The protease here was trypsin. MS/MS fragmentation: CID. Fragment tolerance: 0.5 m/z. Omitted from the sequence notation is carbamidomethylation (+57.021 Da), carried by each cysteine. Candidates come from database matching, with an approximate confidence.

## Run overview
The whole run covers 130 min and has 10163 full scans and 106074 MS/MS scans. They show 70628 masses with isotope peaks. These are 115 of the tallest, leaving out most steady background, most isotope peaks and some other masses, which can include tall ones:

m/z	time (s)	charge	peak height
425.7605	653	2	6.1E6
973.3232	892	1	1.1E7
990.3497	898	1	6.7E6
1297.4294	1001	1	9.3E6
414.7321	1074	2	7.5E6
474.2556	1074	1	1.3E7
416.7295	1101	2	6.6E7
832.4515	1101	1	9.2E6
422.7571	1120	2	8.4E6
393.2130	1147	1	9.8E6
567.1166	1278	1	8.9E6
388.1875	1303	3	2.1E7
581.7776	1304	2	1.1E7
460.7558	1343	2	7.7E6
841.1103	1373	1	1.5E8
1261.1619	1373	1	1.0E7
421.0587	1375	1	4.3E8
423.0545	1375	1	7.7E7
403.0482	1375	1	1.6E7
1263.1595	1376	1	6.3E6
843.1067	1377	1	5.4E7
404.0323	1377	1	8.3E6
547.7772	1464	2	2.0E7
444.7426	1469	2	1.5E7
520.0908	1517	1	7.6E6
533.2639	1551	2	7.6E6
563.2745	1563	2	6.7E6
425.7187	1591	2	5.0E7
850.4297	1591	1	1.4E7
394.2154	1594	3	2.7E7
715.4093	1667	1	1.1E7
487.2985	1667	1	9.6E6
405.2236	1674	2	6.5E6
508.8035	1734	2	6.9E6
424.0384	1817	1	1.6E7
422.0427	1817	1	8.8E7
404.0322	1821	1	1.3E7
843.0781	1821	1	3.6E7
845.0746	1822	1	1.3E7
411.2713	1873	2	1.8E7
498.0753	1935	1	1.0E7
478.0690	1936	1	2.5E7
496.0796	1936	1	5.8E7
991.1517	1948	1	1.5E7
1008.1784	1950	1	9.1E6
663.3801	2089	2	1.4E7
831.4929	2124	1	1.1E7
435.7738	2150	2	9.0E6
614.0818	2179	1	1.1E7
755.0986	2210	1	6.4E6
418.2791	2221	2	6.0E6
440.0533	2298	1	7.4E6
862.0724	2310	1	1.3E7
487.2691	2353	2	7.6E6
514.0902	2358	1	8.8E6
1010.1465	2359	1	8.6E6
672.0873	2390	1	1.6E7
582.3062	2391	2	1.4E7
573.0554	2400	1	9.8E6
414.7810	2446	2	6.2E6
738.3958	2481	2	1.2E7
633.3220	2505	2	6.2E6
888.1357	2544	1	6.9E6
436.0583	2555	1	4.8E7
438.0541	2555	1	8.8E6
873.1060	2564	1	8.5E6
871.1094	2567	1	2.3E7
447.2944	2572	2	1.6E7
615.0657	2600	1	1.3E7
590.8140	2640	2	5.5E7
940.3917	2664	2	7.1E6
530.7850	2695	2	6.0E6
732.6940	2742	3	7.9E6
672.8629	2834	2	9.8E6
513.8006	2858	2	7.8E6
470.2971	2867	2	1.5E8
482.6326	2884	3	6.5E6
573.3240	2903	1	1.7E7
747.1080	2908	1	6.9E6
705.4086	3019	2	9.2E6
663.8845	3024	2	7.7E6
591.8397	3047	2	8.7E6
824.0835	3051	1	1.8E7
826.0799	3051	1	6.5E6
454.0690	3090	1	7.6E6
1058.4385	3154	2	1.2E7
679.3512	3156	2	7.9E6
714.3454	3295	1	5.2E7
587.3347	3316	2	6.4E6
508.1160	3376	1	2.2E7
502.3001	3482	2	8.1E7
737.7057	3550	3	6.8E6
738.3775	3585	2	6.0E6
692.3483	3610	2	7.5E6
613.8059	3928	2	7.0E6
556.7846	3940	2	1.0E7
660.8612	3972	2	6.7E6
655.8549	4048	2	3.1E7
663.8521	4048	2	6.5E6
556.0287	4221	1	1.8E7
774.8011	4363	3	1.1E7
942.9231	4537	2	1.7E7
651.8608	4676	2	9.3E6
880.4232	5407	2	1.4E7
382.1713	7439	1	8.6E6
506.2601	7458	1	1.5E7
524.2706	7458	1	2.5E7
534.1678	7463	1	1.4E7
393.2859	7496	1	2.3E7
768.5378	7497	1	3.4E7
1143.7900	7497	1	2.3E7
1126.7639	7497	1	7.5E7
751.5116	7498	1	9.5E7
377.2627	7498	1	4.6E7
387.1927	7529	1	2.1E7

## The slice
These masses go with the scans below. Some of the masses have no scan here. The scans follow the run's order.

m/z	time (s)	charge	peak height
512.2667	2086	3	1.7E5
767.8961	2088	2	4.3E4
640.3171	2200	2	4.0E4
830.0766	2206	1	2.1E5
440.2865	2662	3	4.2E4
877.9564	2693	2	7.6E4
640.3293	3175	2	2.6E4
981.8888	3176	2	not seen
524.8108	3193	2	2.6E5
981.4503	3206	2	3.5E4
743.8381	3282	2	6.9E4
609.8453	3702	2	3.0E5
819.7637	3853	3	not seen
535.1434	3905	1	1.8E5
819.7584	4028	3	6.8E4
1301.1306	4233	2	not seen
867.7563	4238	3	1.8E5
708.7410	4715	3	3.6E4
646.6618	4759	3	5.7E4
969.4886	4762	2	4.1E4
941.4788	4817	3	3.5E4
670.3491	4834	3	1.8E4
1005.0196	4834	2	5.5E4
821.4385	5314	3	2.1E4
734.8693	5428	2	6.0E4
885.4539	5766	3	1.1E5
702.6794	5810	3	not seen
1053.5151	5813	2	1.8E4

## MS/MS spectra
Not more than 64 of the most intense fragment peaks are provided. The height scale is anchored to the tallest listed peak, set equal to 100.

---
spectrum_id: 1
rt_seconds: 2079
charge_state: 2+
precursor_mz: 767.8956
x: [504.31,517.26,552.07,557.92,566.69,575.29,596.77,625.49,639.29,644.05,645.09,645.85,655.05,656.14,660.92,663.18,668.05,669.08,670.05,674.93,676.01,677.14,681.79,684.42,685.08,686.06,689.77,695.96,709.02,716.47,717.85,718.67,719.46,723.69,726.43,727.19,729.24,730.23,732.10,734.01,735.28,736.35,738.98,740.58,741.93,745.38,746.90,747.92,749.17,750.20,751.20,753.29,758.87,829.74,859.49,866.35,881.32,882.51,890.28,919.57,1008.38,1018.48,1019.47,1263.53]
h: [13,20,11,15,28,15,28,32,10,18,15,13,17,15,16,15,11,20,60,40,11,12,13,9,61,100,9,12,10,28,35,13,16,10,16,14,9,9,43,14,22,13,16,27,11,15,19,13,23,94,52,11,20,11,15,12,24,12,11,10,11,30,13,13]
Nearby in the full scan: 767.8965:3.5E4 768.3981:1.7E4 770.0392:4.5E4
Peptide: GEVGPQTIHVPSGEK
Certainty: 0.85
Annotation: 517.26: y5+; 625.49: y12++; 674.93: y13++; 753.29: y7+; 758.87: parent-H2O++; 866.35: y8+; 919.57: b9+; 1018.48: b10+; 1019.47: b10+ isotope

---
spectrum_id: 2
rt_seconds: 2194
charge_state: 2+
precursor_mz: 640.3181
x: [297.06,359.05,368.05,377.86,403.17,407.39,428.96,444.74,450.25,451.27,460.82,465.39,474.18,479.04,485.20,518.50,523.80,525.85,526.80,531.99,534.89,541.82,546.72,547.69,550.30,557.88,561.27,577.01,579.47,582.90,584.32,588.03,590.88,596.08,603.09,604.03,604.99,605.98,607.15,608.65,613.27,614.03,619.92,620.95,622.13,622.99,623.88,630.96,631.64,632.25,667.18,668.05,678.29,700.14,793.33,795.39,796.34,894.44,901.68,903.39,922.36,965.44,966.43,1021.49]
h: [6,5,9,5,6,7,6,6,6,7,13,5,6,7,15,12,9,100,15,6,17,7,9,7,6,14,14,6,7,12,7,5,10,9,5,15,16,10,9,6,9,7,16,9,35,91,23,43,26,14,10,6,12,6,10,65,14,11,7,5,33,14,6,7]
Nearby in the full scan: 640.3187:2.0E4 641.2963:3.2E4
Peptide: EGQAVYASADLR
Certainty: 0.99
Annotation: 297.06: b3-H2O+; 368.05: b4-H2O+; 403.17: y3+; 485.20: b5+; 561.27: y5+; 630.96: parent-H2O++; 632.25: y6+; 795.39: y7+; 796.34: y7+ isotope; 894.44: y8+; 965.44: y9+; 966.43: y9+ isotope

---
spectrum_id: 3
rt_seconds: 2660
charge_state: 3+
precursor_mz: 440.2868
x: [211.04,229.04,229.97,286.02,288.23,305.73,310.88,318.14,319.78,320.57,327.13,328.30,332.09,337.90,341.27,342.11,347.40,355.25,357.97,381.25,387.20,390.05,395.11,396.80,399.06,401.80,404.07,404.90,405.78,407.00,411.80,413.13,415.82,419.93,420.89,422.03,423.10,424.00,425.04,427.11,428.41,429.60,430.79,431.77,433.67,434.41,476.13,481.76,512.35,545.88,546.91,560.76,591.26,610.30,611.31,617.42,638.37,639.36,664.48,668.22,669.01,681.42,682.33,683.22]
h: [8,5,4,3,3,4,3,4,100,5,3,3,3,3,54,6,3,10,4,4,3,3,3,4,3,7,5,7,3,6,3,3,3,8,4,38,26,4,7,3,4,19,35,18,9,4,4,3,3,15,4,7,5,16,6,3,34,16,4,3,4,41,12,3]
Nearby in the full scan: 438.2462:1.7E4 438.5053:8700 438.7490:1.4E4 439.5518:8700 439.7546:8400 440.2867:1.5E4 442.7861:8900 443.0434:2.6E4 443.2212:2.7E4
Peptide: KTPVALAPIAKPL
Certainty: 0.99
Annotation: 211.04: y2-H2O+; 229.04: y2+; 319.78: y6++; 327.13: b3+; 341.27: b7++; 355.25: y7++; 610.30: b6+; 611.31: b6+ isotope; 638.37: y6+; 639.36: y6+ isotope; 681.42: b7+; 682.33: b7+ isotope

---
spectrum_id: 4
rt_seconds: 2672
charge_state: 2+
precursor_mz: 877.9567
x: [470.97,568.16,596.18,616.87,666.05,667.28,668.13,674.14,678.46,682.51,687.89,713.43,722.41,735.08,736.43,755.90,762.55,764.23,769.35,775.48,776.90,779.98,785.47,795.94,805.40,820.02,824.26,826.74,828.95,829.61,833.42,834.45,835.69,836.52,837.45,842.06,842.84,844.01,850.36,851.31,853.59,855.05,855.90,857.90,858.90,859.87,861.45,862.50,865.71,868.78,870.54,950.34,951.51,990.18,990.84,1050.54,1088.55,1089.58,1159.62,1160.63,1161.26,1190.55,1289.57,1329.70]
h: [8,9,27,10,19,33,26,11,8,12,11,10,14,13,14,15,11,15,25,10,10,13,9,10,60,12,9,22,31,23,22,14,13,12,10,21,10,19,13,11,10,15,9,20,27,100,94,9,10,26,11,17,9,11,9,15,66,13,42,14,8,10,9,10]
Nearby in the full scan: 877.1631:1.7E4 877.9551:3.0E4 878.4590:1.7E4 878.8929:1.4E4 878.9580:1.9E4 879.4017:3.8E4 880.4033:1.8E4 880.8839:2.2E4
Peptide: PEAGAAVAPADPELPPPR
Certainty: 0.90
Annotation: 568.16: a7+; 596.18: b7+; 667.28: b8+; 764.23: b9+; 805.40: y7+; 829.61: y17++; 868.78: parent-H2O++; 950.34: b11+; 951.51: b11+ isotope; 1088.55: y10+; 1089.58: y10+ isotope; 1159.62: y11+; 1160.63: y11+ isotope; 1289.57: b14+; 1329.70: y13+

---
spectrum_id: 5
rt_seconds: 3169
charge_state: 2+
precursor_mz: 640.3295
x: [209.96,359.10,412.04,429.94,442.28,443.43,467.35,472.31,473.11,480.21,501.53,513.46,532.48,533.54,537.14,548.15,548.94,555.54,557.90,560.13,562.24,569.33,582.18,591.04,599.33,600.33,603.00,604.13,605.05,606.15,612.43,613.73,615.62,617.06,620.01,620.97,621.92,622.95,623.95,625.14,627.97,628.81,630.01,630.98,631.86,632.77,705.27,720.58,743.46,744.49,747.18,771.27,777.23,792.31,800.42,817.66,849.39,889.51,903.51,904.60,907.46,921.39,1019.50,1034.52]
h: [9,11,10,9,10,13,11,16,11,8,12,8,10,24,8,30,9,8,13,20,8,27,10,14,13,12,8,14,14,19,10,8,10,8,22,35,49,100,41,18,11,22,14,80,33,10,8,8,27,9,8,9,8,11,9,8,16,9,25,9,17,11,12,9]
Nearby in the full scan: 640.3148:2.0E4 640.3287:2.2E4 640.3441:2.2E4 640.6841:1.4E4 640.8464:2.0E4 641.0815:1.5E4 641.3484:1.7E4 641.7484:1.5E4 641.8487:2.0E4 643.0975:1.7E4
Peptide: LFAVEESLSER
Certainty: 0.60
Annotation: 560.13: b5+; 591.04: y5+; 630.98: parent-H2O++; 849.39: y7+; 889.51: b8+; 1019.50: y9+

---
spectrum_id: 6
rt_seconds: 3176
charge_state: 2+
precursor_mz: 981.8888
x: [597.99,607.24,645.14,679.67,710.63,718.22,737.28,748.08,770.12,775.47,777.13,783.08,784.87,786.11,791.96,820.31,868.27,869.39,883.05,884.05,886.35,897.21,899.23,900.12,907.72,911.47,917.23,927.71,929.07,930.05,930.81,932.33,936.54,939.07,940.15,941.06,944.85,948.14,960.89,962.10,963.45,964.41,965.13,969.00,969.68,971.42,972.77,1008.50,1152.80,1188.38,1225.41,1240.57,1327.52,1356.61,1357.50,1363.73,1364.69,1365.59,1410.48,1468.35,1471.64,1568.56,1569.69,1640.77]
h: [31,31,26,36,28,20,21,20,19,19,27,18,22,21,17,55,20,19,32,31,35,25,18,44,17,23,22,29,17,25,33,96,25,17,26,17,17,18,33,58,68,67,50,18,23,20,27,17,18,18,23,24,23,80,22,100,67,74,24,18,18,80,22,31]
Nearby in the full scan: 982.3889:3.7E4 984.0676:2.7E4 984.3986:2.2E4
Peptide: YCAPDPEEDFGEGYEGK
Certainty: 0.99
Annotation: 607.24: b5+; 784.87: y14++; 820.31: y15++; 868.27: y8-H2O+; 886.35: y8+; 962.10: b8+; 972.77: parent-H2O++; 1356.61: y12+; 1357.50: y12+ isotope; 1410.48: b12+; 1471.64: y13+; 1568.56: y14+; 1569.69: y14+ isotope

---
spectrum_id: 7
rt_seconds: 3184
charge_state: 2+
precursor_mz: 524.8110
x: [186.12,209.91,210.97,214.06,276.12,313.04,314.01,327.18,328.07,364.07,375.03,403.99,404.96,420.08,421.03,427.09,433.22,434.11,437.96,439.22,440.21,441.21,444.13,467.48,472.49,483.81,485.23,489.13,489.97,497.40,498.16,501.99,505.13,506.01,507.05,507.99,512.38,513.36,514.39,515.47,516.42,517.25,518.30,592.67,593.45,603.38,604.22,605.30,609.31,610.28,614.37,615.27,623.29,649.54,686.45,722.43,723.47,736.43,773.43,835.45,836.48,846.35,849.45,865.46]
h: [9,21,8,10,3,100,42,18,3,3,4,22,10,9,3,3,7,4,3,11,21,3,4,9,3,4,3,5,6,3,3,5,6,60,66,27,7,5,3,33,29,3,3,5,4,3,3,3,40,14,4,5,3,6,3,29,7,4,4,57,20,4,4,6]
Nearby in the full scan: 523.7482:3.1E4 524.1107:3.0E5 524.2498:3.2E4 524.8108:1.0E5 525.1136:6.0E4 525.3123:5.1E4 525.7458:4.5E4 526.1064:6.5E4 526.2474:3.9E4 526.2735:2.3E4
Peptide: NVLIGLYTR
Certainty: 0.99
Annotation: 186.12: a2+; 214.06: b2+; 276.12: y2+; 327.18: b3+; 439.22: y3+; 440.21: b4+; 441.21: b4+ isotope; 497.40: b5+; 515.47: parent-H2O++; 609.31: y5+; 722.43: y6+; 723.47: y6+ isotope; 773.43: b7+; 835.45: y7+; 836.48: y7+ isotope

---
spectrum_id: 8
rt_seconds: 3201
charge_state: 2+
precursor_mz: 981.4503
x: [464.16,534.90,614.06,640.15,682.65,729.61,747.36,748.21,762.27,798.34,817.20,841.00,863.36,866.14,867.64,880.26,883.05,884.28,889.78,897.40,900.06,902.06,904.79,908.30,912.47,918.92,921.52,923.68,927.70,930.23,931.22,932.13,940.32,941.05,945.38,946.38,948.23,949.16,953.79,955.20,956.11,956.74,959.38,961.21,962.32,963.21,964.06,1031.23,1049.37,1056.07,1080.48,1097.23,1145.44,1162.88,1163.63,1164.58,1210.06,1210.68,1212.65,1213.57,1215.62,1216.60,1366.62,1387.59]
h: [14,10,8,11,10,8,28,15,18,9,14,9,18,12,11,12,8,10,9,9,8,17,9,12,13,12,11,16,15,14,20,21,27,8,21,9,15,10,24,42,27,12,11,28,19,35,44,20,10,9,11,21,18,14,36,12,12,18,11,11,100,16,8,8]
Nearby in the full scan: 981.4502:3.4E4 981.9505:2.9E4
Peptide: VLACMGDPDADADNAVLSK
Certainty: 0.90
Annotation: 614.06: b6-H2O+; 747.36: b7+; 748.21: b7+ isotope; 932.13: y18++; 959.38: b9+; 1145.44: b11+; 1215.62: y12+; 1387.59: y14+

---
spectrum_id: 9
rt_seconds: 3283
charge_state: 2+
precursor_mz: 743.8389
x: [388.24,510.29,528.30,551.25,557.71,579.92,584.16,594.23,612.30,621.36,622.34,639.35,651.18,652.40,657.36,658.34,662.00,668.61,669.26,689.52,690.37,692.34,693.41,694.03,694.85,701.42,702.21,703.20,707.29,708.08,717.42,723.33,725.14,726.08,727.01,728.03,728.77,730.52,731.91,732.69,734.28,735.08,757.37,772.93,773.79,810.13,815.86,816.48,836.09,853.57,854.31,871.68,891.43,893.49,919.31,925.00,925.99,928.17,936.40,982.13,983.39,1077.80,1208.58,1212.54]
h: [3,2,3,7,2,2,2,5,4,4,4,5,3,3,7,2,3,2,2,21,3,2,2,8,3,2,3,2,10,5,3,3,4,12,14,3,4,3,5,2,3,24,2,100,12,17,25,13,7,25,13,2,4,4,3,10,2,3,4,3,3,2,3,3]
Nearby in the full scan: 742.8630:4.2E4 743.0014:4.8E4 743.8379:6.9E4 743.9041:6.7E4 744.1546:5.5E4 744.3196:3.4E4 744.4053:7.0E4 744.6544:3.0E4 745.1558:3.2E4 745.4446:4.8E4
Peptide: DYDENDLAYLQK
Certainty: 0.90
Annotation: 388.24: y3+; 551.25: y4+; 622.34: y5+; 734.28: b6-H2O+; 919.31: b8-NH3+; 936.40: b8+; 1208.58: y10+; 1212.54: b10+

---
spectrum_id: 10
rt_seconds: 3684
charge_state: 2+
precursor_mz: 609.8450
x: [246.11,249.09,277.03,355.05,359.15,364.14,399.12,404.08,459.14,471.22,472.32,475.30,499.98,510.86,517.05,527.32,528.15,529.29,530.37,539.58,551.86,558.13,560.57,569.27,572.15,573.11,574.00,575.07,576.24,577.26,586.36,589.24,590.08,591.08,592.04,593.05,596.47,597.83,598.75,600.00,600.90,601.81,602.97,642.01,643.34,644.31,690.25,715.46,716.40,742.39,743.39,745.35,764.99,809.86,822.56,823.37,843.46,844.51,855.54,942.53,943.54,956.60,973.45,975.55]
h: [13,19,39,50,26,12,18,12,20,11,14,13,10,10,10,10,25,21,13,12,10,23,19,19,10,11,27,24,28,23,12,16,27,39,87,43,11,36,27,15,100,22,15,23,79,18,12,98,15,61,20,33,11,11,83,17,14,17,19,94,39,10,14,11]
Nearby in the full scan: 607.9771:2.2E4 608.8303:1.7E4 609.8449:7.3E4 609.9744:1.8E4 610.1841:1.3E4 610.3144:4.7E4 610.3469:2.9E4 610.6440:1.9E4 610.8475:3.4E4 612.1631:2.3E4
Peptide: FESLVNGLIAR
Certainty: 0.99
Annotation: 246.11: y2+; 249.09: a2+; 277.03: b2+; 359.15: y3+; 364.14: b3+; 459.14: b4-H2O+; 472.32: y4+; 529.29: y5+; 576.24: b5+; 600.90: parent-H2O++; 643.34: y6+; 644.31: y6+ isotope; 690.25: b6+; 742.39: y7+; 743.39: y7+ isotope; 855.54: y8+; 942.53: y9+; 943.54: y9+ isotope; 973.45: b9+

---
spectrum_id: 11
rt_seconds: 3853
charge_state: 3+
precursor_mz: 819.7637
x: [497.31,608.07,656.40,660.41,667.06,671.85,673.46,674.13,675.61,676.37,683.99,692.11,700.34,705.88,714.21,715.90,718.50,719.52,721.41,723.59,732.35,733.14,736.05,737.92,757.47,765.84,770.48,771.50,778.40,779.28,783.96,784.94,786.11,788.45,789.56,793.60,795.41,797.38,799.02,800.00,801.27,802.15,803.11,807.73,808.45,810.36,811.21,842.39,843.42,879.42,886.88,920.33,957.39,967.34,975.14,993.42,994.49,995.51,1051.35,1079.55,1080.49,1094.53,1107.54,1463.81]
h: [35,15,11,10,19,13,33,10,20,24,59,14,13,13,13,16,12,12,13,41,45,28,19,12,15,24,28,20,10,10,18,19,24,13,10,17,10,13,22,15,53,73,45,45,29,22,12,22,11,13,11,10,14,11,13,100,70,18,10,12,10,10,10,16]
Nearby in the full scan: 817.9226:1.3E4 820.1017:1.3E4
Peptide: IEILGTNTPTAPAALPTNNGTYAR via the M+1 peak
Certainty: 0.90
Annotation: 497.31: y9++; 667.06: b14-H2O++; 673.46: y13++; 723.59: b15-H2O++; 732.35: b15++; 778.40: y7-NH3+; 795.41: y7+; 807.73: y16++; 842.39: b8+; 843.42: b8+ isotope; 879.42: y8-NH3+ or b18-H2O++; 993.42: y9+; 1051.35: y21++; 1094.53: b11-NH3+; 1107.54: y22++; 1463.81: b15+

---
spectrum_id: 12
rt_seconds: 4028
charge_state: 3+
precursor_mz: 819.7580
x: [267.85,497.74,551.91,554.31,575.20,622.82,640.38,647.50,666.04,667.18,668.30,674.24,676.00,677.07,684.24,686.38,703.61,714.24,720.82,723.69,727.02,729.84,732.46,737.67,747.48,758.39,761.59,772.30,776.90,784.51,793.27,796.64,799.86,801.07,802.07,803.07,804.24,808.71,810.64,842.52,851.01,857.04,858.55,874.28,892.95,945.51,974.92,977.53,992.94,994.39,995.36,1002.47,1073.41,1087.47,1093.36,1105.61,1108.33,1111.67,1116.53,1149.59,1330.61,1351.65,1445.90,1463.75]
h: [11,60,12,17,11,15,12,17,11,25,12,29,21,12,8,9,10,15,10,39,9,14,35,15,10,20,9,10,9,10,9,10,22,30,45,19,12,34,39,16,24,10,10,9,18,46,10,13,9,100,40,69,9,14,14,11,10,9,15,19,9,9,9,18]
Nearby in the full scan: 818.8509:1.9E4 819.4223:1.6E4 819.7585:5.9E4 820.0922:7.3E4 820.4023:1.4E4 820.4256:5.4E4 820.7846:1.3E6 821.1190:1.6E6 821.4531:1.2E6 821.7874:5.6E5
Peptide: IEILGTNTPTAPAALPTNN[Deamidated]GTYAR
Certainty: 0.70
Could also be: IEILGTNTPTAPAALPTN[Deamidated]NGTYAR - 0.15
Localization is not certain.
Annotation (best match): 497.74: y9++; 554.31: y10++; 640.38: b13++; 674.24: y13++; 676.00: b14++; 723.69: b15-H2O++; 732.46: b15++; 808.71: y16++; 842.52: b8+; 974.92: b20++; 994.39: y9+; 995.36: y9+ isotope; 1108.33: y22++; 1111.67: b11+; 1463.75: b15+

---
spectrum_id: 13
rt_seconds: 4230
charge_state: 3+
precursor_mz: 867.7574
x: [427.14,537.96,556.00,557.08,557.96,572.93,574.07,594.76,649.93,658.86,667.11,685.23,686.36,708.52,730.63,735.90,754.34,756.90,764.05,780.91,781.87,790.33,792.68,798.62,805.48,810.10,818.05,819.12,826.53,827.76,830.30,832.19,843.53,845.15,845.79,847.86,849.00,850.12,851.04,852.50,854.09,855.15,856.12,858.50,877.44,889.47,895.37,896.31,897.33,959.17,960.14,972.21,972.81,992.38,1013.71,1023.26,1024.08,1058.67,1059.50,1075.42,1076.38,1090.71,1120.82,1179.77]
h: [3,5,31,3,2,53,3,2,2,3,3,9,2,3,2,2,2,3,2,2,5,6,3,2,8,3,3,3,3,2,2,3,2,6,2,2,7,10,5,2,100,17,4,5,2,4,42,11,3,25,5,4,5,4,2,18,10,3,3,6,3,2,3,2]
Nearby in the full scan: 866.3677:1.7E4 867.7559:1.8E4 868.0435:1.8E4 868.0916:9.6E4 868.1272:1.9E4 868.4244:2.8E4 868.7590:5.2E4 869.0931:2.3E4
Peptide: EEPEAEPLPPPVQLGEVDEEELR
Certainty: 0.99
Annotation: 556.00: b5+; 557.08: b5+ isotope; 658.86: y11++; 685.23: b6+; 686.36: b6+ isotope; 756.90: y13++; 790.33: y6+; 805.48: y14++; 854.09: y15++; 889.47: y7+; 895.37: b8+; 896.31: b8+ isotope; 959.17: y17++; 992.38: b9+; 1023.26: y18++; 1075.42: y9+; 1076.38: y9+ isotope

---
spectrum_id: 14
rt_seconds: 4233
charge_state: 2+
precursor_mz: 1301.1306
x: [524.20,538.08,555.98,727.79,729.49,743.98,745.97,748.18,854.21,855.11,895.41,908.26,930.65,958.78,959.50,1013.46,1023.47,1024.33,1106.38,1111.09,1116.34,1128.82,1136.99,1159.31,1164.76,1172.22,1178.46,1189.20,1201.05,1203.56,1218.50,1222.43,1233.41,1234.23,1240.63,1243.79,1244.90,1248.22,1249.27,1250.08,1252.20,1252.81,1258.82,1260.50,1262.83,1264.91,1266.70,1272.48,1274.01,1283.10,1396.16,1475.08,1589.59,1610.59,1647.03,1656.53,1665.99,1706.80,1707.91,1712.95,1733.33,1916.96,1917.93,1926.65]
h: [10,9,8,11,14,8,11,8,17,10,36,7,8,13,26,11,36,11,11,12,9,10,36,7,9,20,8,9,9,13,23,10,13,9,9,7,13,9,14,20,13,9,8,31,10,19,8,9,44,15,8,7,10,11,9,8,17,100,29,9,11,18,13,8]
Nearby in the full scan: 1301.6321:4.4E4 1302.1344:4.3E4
Same neutral mass as scan 13, at another charge and at about the same time. The peaks in common include that scan's b5+, b8+, y15++ and y18++.
Peptide: EEPEAEPLPPPVQLGEVDEEELR
Certainty: 0.90
Annotation: 538.08: b5-H2O+; 555.98: b5+; 854.21: y15++; 895.41: b8+; 1023.47: y18++; 1172.22: y21++; 1706.80: y15+; 1707.91: y15+ isotope; 1712.95: b16+; 1916.96: y17+; 1917.93: y17+ isotope

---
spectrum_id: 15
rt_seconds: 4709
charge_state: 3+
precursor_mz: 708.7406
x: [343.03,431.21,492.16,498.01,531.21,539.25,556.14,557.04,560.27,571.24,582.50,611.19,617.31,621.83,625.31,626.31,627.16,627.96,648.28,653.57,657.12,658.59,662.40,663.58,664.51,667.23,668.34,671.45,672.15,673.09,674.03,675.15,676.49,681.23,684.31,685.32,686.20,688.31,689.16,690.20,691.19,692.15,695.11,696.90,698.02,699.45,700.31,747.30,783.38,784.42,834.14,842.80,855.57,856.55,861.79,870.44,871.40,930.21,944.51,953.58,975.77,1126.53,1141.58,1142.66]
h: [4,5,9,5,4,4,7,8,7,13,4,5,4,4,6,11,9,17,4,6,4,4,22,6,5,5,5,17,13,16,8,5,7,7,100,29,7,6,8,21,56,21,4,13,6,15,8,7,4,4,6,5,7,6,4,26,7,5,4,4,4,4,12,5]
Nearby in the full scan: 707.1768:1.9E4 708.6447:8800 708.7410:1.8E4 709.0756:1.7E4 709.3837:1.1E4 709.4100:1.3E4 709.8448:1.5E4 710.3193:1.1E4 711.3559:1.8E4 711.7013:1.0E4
Peptide: GDVSVLKPTLMISVPAILDR
Certainty: 0.99
Annotation: 492.16: y9++; 571.24: b6+ or b11++; 627.96: b12++; 662.40: b13-H2O++; 671.45: b13++; 684.31: y6+; 685.32: y6+ isotope; 699.45: b7+; 700.31: b7+ isotope; 783.38: y7+; 834.14: y15++; 870.44: y8+; 871.40: y8+ isotope; 1141.58: b11+; 1142.66: b11+ isotope

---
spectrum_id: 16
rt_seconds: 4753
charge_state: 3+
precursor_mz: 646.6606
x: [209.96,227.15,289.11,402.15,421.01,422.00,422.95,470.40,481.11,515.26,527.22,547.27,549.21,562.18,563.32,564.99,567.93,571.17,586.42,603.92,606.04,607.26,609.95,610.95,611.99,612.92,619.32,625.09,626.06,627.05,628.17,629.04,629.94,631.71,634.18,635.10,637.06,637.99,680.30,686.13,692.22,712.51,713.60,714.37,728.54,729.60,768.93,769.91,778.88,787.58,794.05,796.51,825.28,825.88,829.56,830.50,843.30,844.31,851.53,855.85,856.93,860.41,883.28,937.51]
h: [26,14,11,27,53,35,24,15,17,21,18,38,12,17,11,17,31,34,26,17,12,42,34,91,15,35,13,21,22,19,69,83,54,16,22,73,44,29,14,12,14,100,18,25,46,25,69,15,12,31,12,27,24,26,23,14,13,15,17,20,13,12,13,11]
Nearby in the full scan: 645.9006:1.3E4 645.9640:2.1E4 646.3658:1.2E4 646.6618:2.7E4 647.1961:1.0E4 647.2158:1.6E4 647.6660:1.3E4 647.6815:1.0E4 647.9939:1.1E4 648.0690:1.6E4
Peptide: FAQFGSDLDAATQALLNR
Certainty: 0.90
Annotation: 289.11: y2+; 402.15: y3+; 515.26: y4+; 562.18: b11++; 586.42: y5+; 612.92: b12++; 712.51: b14++; 714.37: y6+; 768.93: b15++; 796.51: y15++; 825.28: b16++; 860.41: y16++

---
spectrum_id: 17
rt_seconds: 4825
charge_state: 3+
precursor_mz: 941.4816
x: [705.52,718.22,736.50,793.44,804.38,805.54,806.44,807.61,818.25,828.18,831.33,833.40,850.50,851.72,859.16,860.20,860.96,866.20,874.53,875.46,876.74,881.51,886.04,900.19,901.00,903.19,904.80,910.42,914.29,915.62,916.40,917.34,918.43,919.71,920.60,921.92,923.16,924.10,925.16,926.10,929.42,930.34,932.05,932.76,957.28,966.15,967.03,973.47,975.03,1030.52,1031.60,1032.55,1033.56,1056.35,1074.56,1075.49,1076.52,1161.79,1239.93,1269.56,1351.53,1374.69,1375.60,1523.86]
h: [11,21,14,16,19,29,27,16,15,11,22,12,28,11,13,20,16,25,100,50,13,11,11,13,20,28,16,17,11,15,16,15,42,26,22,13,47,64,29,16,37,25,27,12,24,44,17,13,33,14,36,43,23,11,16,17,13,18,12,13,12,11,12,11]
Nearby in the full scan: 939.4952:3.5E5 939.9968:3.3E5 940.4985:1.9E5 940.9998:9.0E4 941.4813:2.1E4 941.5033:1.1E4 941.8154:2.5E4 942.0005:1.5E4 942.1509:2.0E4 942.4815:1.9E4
Peptide: HCPNALVNMISNPVNSTVPIAAEVFK
Certainty: 0.90
Annotation: 736.50: y14++; 793.44: y15++; 831.33: b15++; 874.53: y8+; 875.46: y8+ isotope; 966.15: b18-H2O++; 973.47: y9+; 975.03: b18++; 1074.56: y10+; 1161.79: y11+; 1351.53: b12+; 1374.69: y13+

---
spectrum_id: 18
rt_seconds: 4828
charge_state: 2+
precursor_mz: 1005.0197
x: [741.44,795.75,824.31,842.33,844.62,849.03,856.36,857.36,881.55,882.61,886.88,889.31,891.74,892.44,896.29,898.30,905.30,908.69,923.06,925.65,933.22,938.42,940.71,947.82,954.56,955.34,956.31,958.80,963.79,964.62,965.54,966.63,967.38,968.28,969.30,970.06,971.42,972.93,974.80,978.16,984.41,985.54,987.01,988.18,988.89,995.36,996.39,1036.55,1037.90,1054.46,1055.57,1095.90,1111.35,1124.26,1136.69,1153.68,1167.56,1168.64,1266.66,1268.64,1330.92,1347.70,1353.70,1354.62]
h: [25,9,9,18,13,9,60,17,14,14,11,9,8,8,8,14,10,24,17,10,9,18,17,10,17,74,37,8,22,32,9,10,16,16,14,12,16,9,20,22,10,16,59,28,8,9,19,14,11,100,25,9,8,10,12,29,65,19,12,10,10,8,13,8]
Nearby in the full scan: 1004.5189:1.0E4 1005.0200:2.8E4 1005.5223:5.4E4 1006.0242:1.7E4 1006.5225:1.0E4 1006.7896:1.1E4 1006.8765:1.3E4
Peptide: LLEQGDSVIVVDNFFTGR
Certainty: 0.90
Annotation: 741.44: y6+; 824.31: b8-H2O+; 842.33: b8+; 856.36: y7+; 857.36: y7+ isotope; 938.42: b9-NH3+ or y8-NH3+; 955.34: y8+; 956.31: y8+ isotope; 1036.55: b10-H2O+ or y9-H2O+; 1054.46: y9+; 1055.57: y9+ isotope; 1153.68: b11+; 1167.56: y10+; 1168.64: y10+ isotope; 1266.66: y11+; 1268.64: b12+; 1353.70: y12+; 1354.62: y12+ isotope

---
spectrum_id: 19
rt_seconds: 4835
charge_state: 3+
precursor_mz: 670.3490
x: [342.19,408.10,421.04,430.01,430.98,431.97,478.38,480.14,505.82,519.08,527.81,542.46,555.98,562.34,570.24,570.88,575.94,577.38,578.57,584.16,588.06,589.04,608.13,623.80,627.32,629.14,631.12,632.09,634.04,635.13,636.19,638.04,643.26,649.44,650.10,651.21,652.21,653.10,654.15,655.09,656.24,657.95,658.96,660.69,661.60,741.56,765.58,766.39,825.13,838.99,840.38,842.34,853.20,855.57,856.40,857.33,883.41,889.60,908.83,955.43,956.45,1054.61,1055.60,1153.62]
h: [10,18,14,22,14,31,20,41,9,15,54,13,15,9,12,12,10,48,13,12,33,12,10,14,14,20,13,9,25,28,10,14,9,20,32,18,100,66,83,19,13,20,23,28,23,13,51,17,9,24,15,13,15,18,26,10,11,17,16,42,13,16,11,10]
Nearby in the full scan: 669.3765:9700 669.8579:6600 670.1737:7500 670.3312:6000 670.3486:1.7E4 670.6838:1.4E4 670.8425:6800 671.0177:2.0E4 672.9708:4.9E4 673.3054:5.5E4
Same neutral mass as scan 18, in a different charge state and at about the same time. Shared peaks include scan 18's b8+, b11+ and y7+.
Peptide: LLEQGDSVIVVDNFFTGR
Certainty: 0.99
Annotation: 478.38: b9++ or y8++; 480.14: y4+; 527.81: y9++ or b10++; 577.38: b11++; 627.32: y5+; 634.04: y11++; 635.13: b12++; 765.58: b14++; 838.99: b15++; 842.34: b8+; 856.40: y7+; 857.33: y7+ isotope; 889.60: b16++; 955.43: y8+ or b9+; 1054.61: b10+ or y9+; 1153.62: b11+

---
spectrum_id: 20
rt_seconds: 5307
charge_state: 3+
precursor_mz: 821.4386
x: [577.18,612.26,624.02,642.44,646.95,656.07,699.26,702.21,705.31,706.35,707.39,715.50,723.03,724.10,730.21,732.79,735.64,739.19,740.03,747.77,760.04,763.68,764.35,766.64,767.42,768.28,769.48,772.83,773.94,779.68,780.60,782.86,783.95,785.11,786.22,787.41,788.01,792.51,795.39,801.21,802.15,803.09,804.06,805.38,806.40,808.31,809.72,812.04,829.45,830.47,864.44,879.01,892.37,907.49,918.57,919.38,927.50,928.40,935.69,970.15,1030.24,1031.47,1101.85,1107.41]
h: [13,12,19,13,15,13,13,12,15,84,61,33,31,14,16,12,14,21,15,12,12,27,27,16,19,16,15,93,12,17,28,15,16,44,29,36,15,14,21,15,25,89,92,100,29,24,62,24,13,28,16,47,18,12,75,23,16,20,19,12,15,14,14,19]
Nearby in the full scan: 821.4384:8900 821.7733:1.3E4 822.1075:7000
Peptide: SLTNDVTVADTVTNIIVPTFDVK
Certainty: 0.90
Annotation: 612.26: b6-H2O+; 624.02: y11++; 706.35: y6+; 772.83: b15++; 805.38: y7+; 806.40: y7+ isotope; 829.45: b16++; 830.47: b8+; 879.01: b17++; 918.57: y8+; 919.38: y8+ isotope; 927.50: b18++

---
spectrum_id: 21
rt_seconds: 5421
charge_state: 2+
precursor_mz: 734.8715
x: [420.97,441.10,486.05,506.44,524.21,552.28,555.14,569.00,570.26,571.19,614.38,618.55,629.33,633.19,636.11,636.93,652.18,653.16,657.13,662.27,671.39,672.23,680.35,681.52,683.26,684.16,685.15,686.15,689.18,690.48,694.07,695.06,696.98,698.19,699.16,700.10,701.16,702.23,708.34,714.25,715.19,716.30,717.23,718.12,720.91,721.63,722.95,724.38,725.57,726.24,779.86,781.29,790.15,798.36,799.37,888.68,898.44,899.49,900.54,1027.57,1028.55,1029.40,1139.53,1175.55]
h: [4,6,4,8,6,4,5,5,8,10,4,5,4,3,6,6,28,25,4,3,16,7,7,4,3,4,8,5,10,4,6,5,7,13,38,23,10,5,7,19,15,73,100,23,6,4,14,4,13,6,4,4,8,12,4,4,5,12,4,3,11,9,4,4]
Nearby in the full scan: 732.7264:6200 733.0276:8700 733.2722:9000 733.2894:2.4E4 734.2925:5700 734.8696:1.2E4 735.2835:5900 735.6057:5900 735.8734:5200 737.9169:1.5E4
Peptide: SEILQNLTEFQF
Certainty: 0.99
Annotation: 441.10: y3+; 552.28: y4-H2O+; 570.26: y4+; 571.19: b5+; 671.39: y5+; 672.23: y5+ isotope; 798.36: b7+; 799.37: b7+ isotope; 898.44: y7+; 899.49: b8+; 900.54: b8+ isotope; 1028.55: b9+; 1029.40: b9+ isotope; 1139.53: y9+; 1175.55: b10+

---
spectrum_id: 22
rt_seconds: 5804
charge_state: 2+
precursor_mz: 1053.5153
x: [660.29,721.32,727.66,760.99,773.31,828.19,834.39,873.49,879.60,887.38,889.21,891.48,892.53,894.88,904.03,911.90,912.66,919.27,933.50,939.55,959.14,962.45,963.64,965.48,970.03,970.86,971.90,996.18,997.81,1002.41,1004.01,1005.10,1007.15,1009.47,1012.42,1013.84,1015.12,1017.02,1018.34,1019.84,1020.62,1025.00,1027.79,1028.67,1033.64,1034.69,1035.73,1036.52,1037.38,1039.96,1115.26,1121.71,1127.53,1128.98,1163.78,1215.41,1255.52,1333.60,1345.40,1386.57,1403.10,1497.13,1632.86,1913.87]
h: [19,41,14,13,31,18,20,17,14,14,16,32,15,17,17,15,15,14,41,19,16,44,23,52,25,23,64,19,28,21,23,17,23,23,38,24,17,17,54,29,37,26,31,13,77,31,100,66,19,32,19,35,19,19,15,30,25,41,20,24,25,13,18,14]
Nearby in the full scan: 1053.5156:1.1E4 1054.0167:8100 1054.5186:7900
Peptide: DQDDWINSVAAGLGTGALFR
Certainty: 0.99
Annotation: 660.29: b5+; 721.32: y7+; 773.31: b6+; 834.39: y8+; 873.49: y9-H2O+; 887.38: b7+; 891.48: y9+; 892.53: y9+ isotope; 962.45: y10+; 963.64: y10+ isotope; 996.18: y19++; 1033.64: y11+; 1034.69: y11+ isotope; 1215.41: b11+; 1255.52: b12-NH3+; 1333.60: y14+; 1632.86: y16+; 1913.87: b19-H2O+

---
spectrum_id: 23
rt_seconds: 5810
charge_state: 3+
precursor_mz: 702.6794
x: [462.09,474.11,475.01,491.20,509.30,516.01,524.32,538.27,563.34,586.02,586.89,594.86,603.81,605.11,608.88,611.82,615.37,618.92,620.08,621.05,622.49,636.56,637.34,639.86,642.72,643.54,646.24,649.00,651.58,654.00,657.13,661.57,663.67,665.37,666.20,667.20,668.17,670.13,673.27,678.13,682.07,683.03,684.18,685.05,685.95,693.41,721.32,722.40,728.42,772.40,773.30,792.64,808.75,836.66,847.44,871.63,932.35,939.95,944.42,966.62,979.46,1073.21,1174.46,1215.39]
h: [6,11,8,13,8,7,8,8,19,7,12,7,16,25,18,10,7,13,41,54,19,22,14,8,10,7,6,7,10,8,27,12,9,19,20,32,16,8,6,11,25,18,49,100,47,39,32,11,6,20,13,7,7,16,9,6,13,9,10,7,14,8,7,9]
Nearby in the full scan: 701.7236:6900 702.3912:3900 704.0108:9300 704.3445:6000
Peptide: DQDDWINSVAAGLGTGALFR
Certainty: 0.90
Annotation: 474.11: b4+; 563.34: y5+; 667.20: y14++; 684.18: b13-H2O++; 693.41: b13++; 721.32: y7+; 722.40: y7+ isotope; 772.40: b15++; 836.66: b17++; 932.35: y18++; 966.62: b19++; 1215.39: b11+

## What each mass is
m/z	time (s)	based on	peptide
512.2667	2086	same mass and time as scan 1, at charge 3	GEVGPQTIHVPSGEK
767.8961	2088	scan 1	GEVGPQTIHVPSGEK
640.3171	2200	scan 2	EGQAVYASADLR
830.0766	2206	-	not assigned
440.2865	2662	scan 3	KTPVALAPIAKPL
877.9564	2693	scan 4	PEAGAAVAPADPELPPPR
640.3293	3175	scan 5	LFAVEESLSER (uncertain)
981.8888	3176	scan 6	YCAPDPEEDFGEGYEGK
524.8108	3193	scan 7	NVLIGLYTR
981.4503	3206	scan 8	VLACMGDPDADADNAVLSK
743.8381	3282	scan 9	DYDENDLAYLQK
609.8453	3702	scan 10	FESLVNGLIAR
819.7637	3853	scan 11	IEILGTNTPTAPAALPTNNGTYAR via the M+1 peak
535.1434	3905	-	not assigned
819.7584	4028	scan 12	IEILGTNTPTAPAALPTNN[Deamidated]GTYAR (site uncertain)
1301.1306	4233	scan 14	EEPEAEPLPPPVQLGEVDEEELR
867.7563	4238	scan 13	EEPEAEPLPPPVQLGEVDEEELR
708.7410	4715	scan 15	GDVSVLKPTLMISVPAILDR
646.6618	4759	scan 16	FAQFGSDLDAATQALLNR
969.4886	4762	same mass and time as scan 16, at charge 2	FAQFGSDLDAATQALLNR
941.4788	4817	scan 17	HCPNALVNMISNPVNSTVPIAAEVFK
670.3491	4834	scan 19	LLEQGDSVIVVDNFFTGR
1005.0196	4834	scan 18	LLEQGDSVIVVDNFFTGR
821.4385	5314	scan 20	SLTNDVTVADTVTNIIVPTFDVK
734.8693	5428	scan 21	SEILQNLTEFQF
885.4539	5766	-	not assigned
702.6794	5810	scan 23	DQDDWINSVAAGLGTGALFR
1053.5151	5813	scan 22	DQDDWINSVAAGLGTGALFR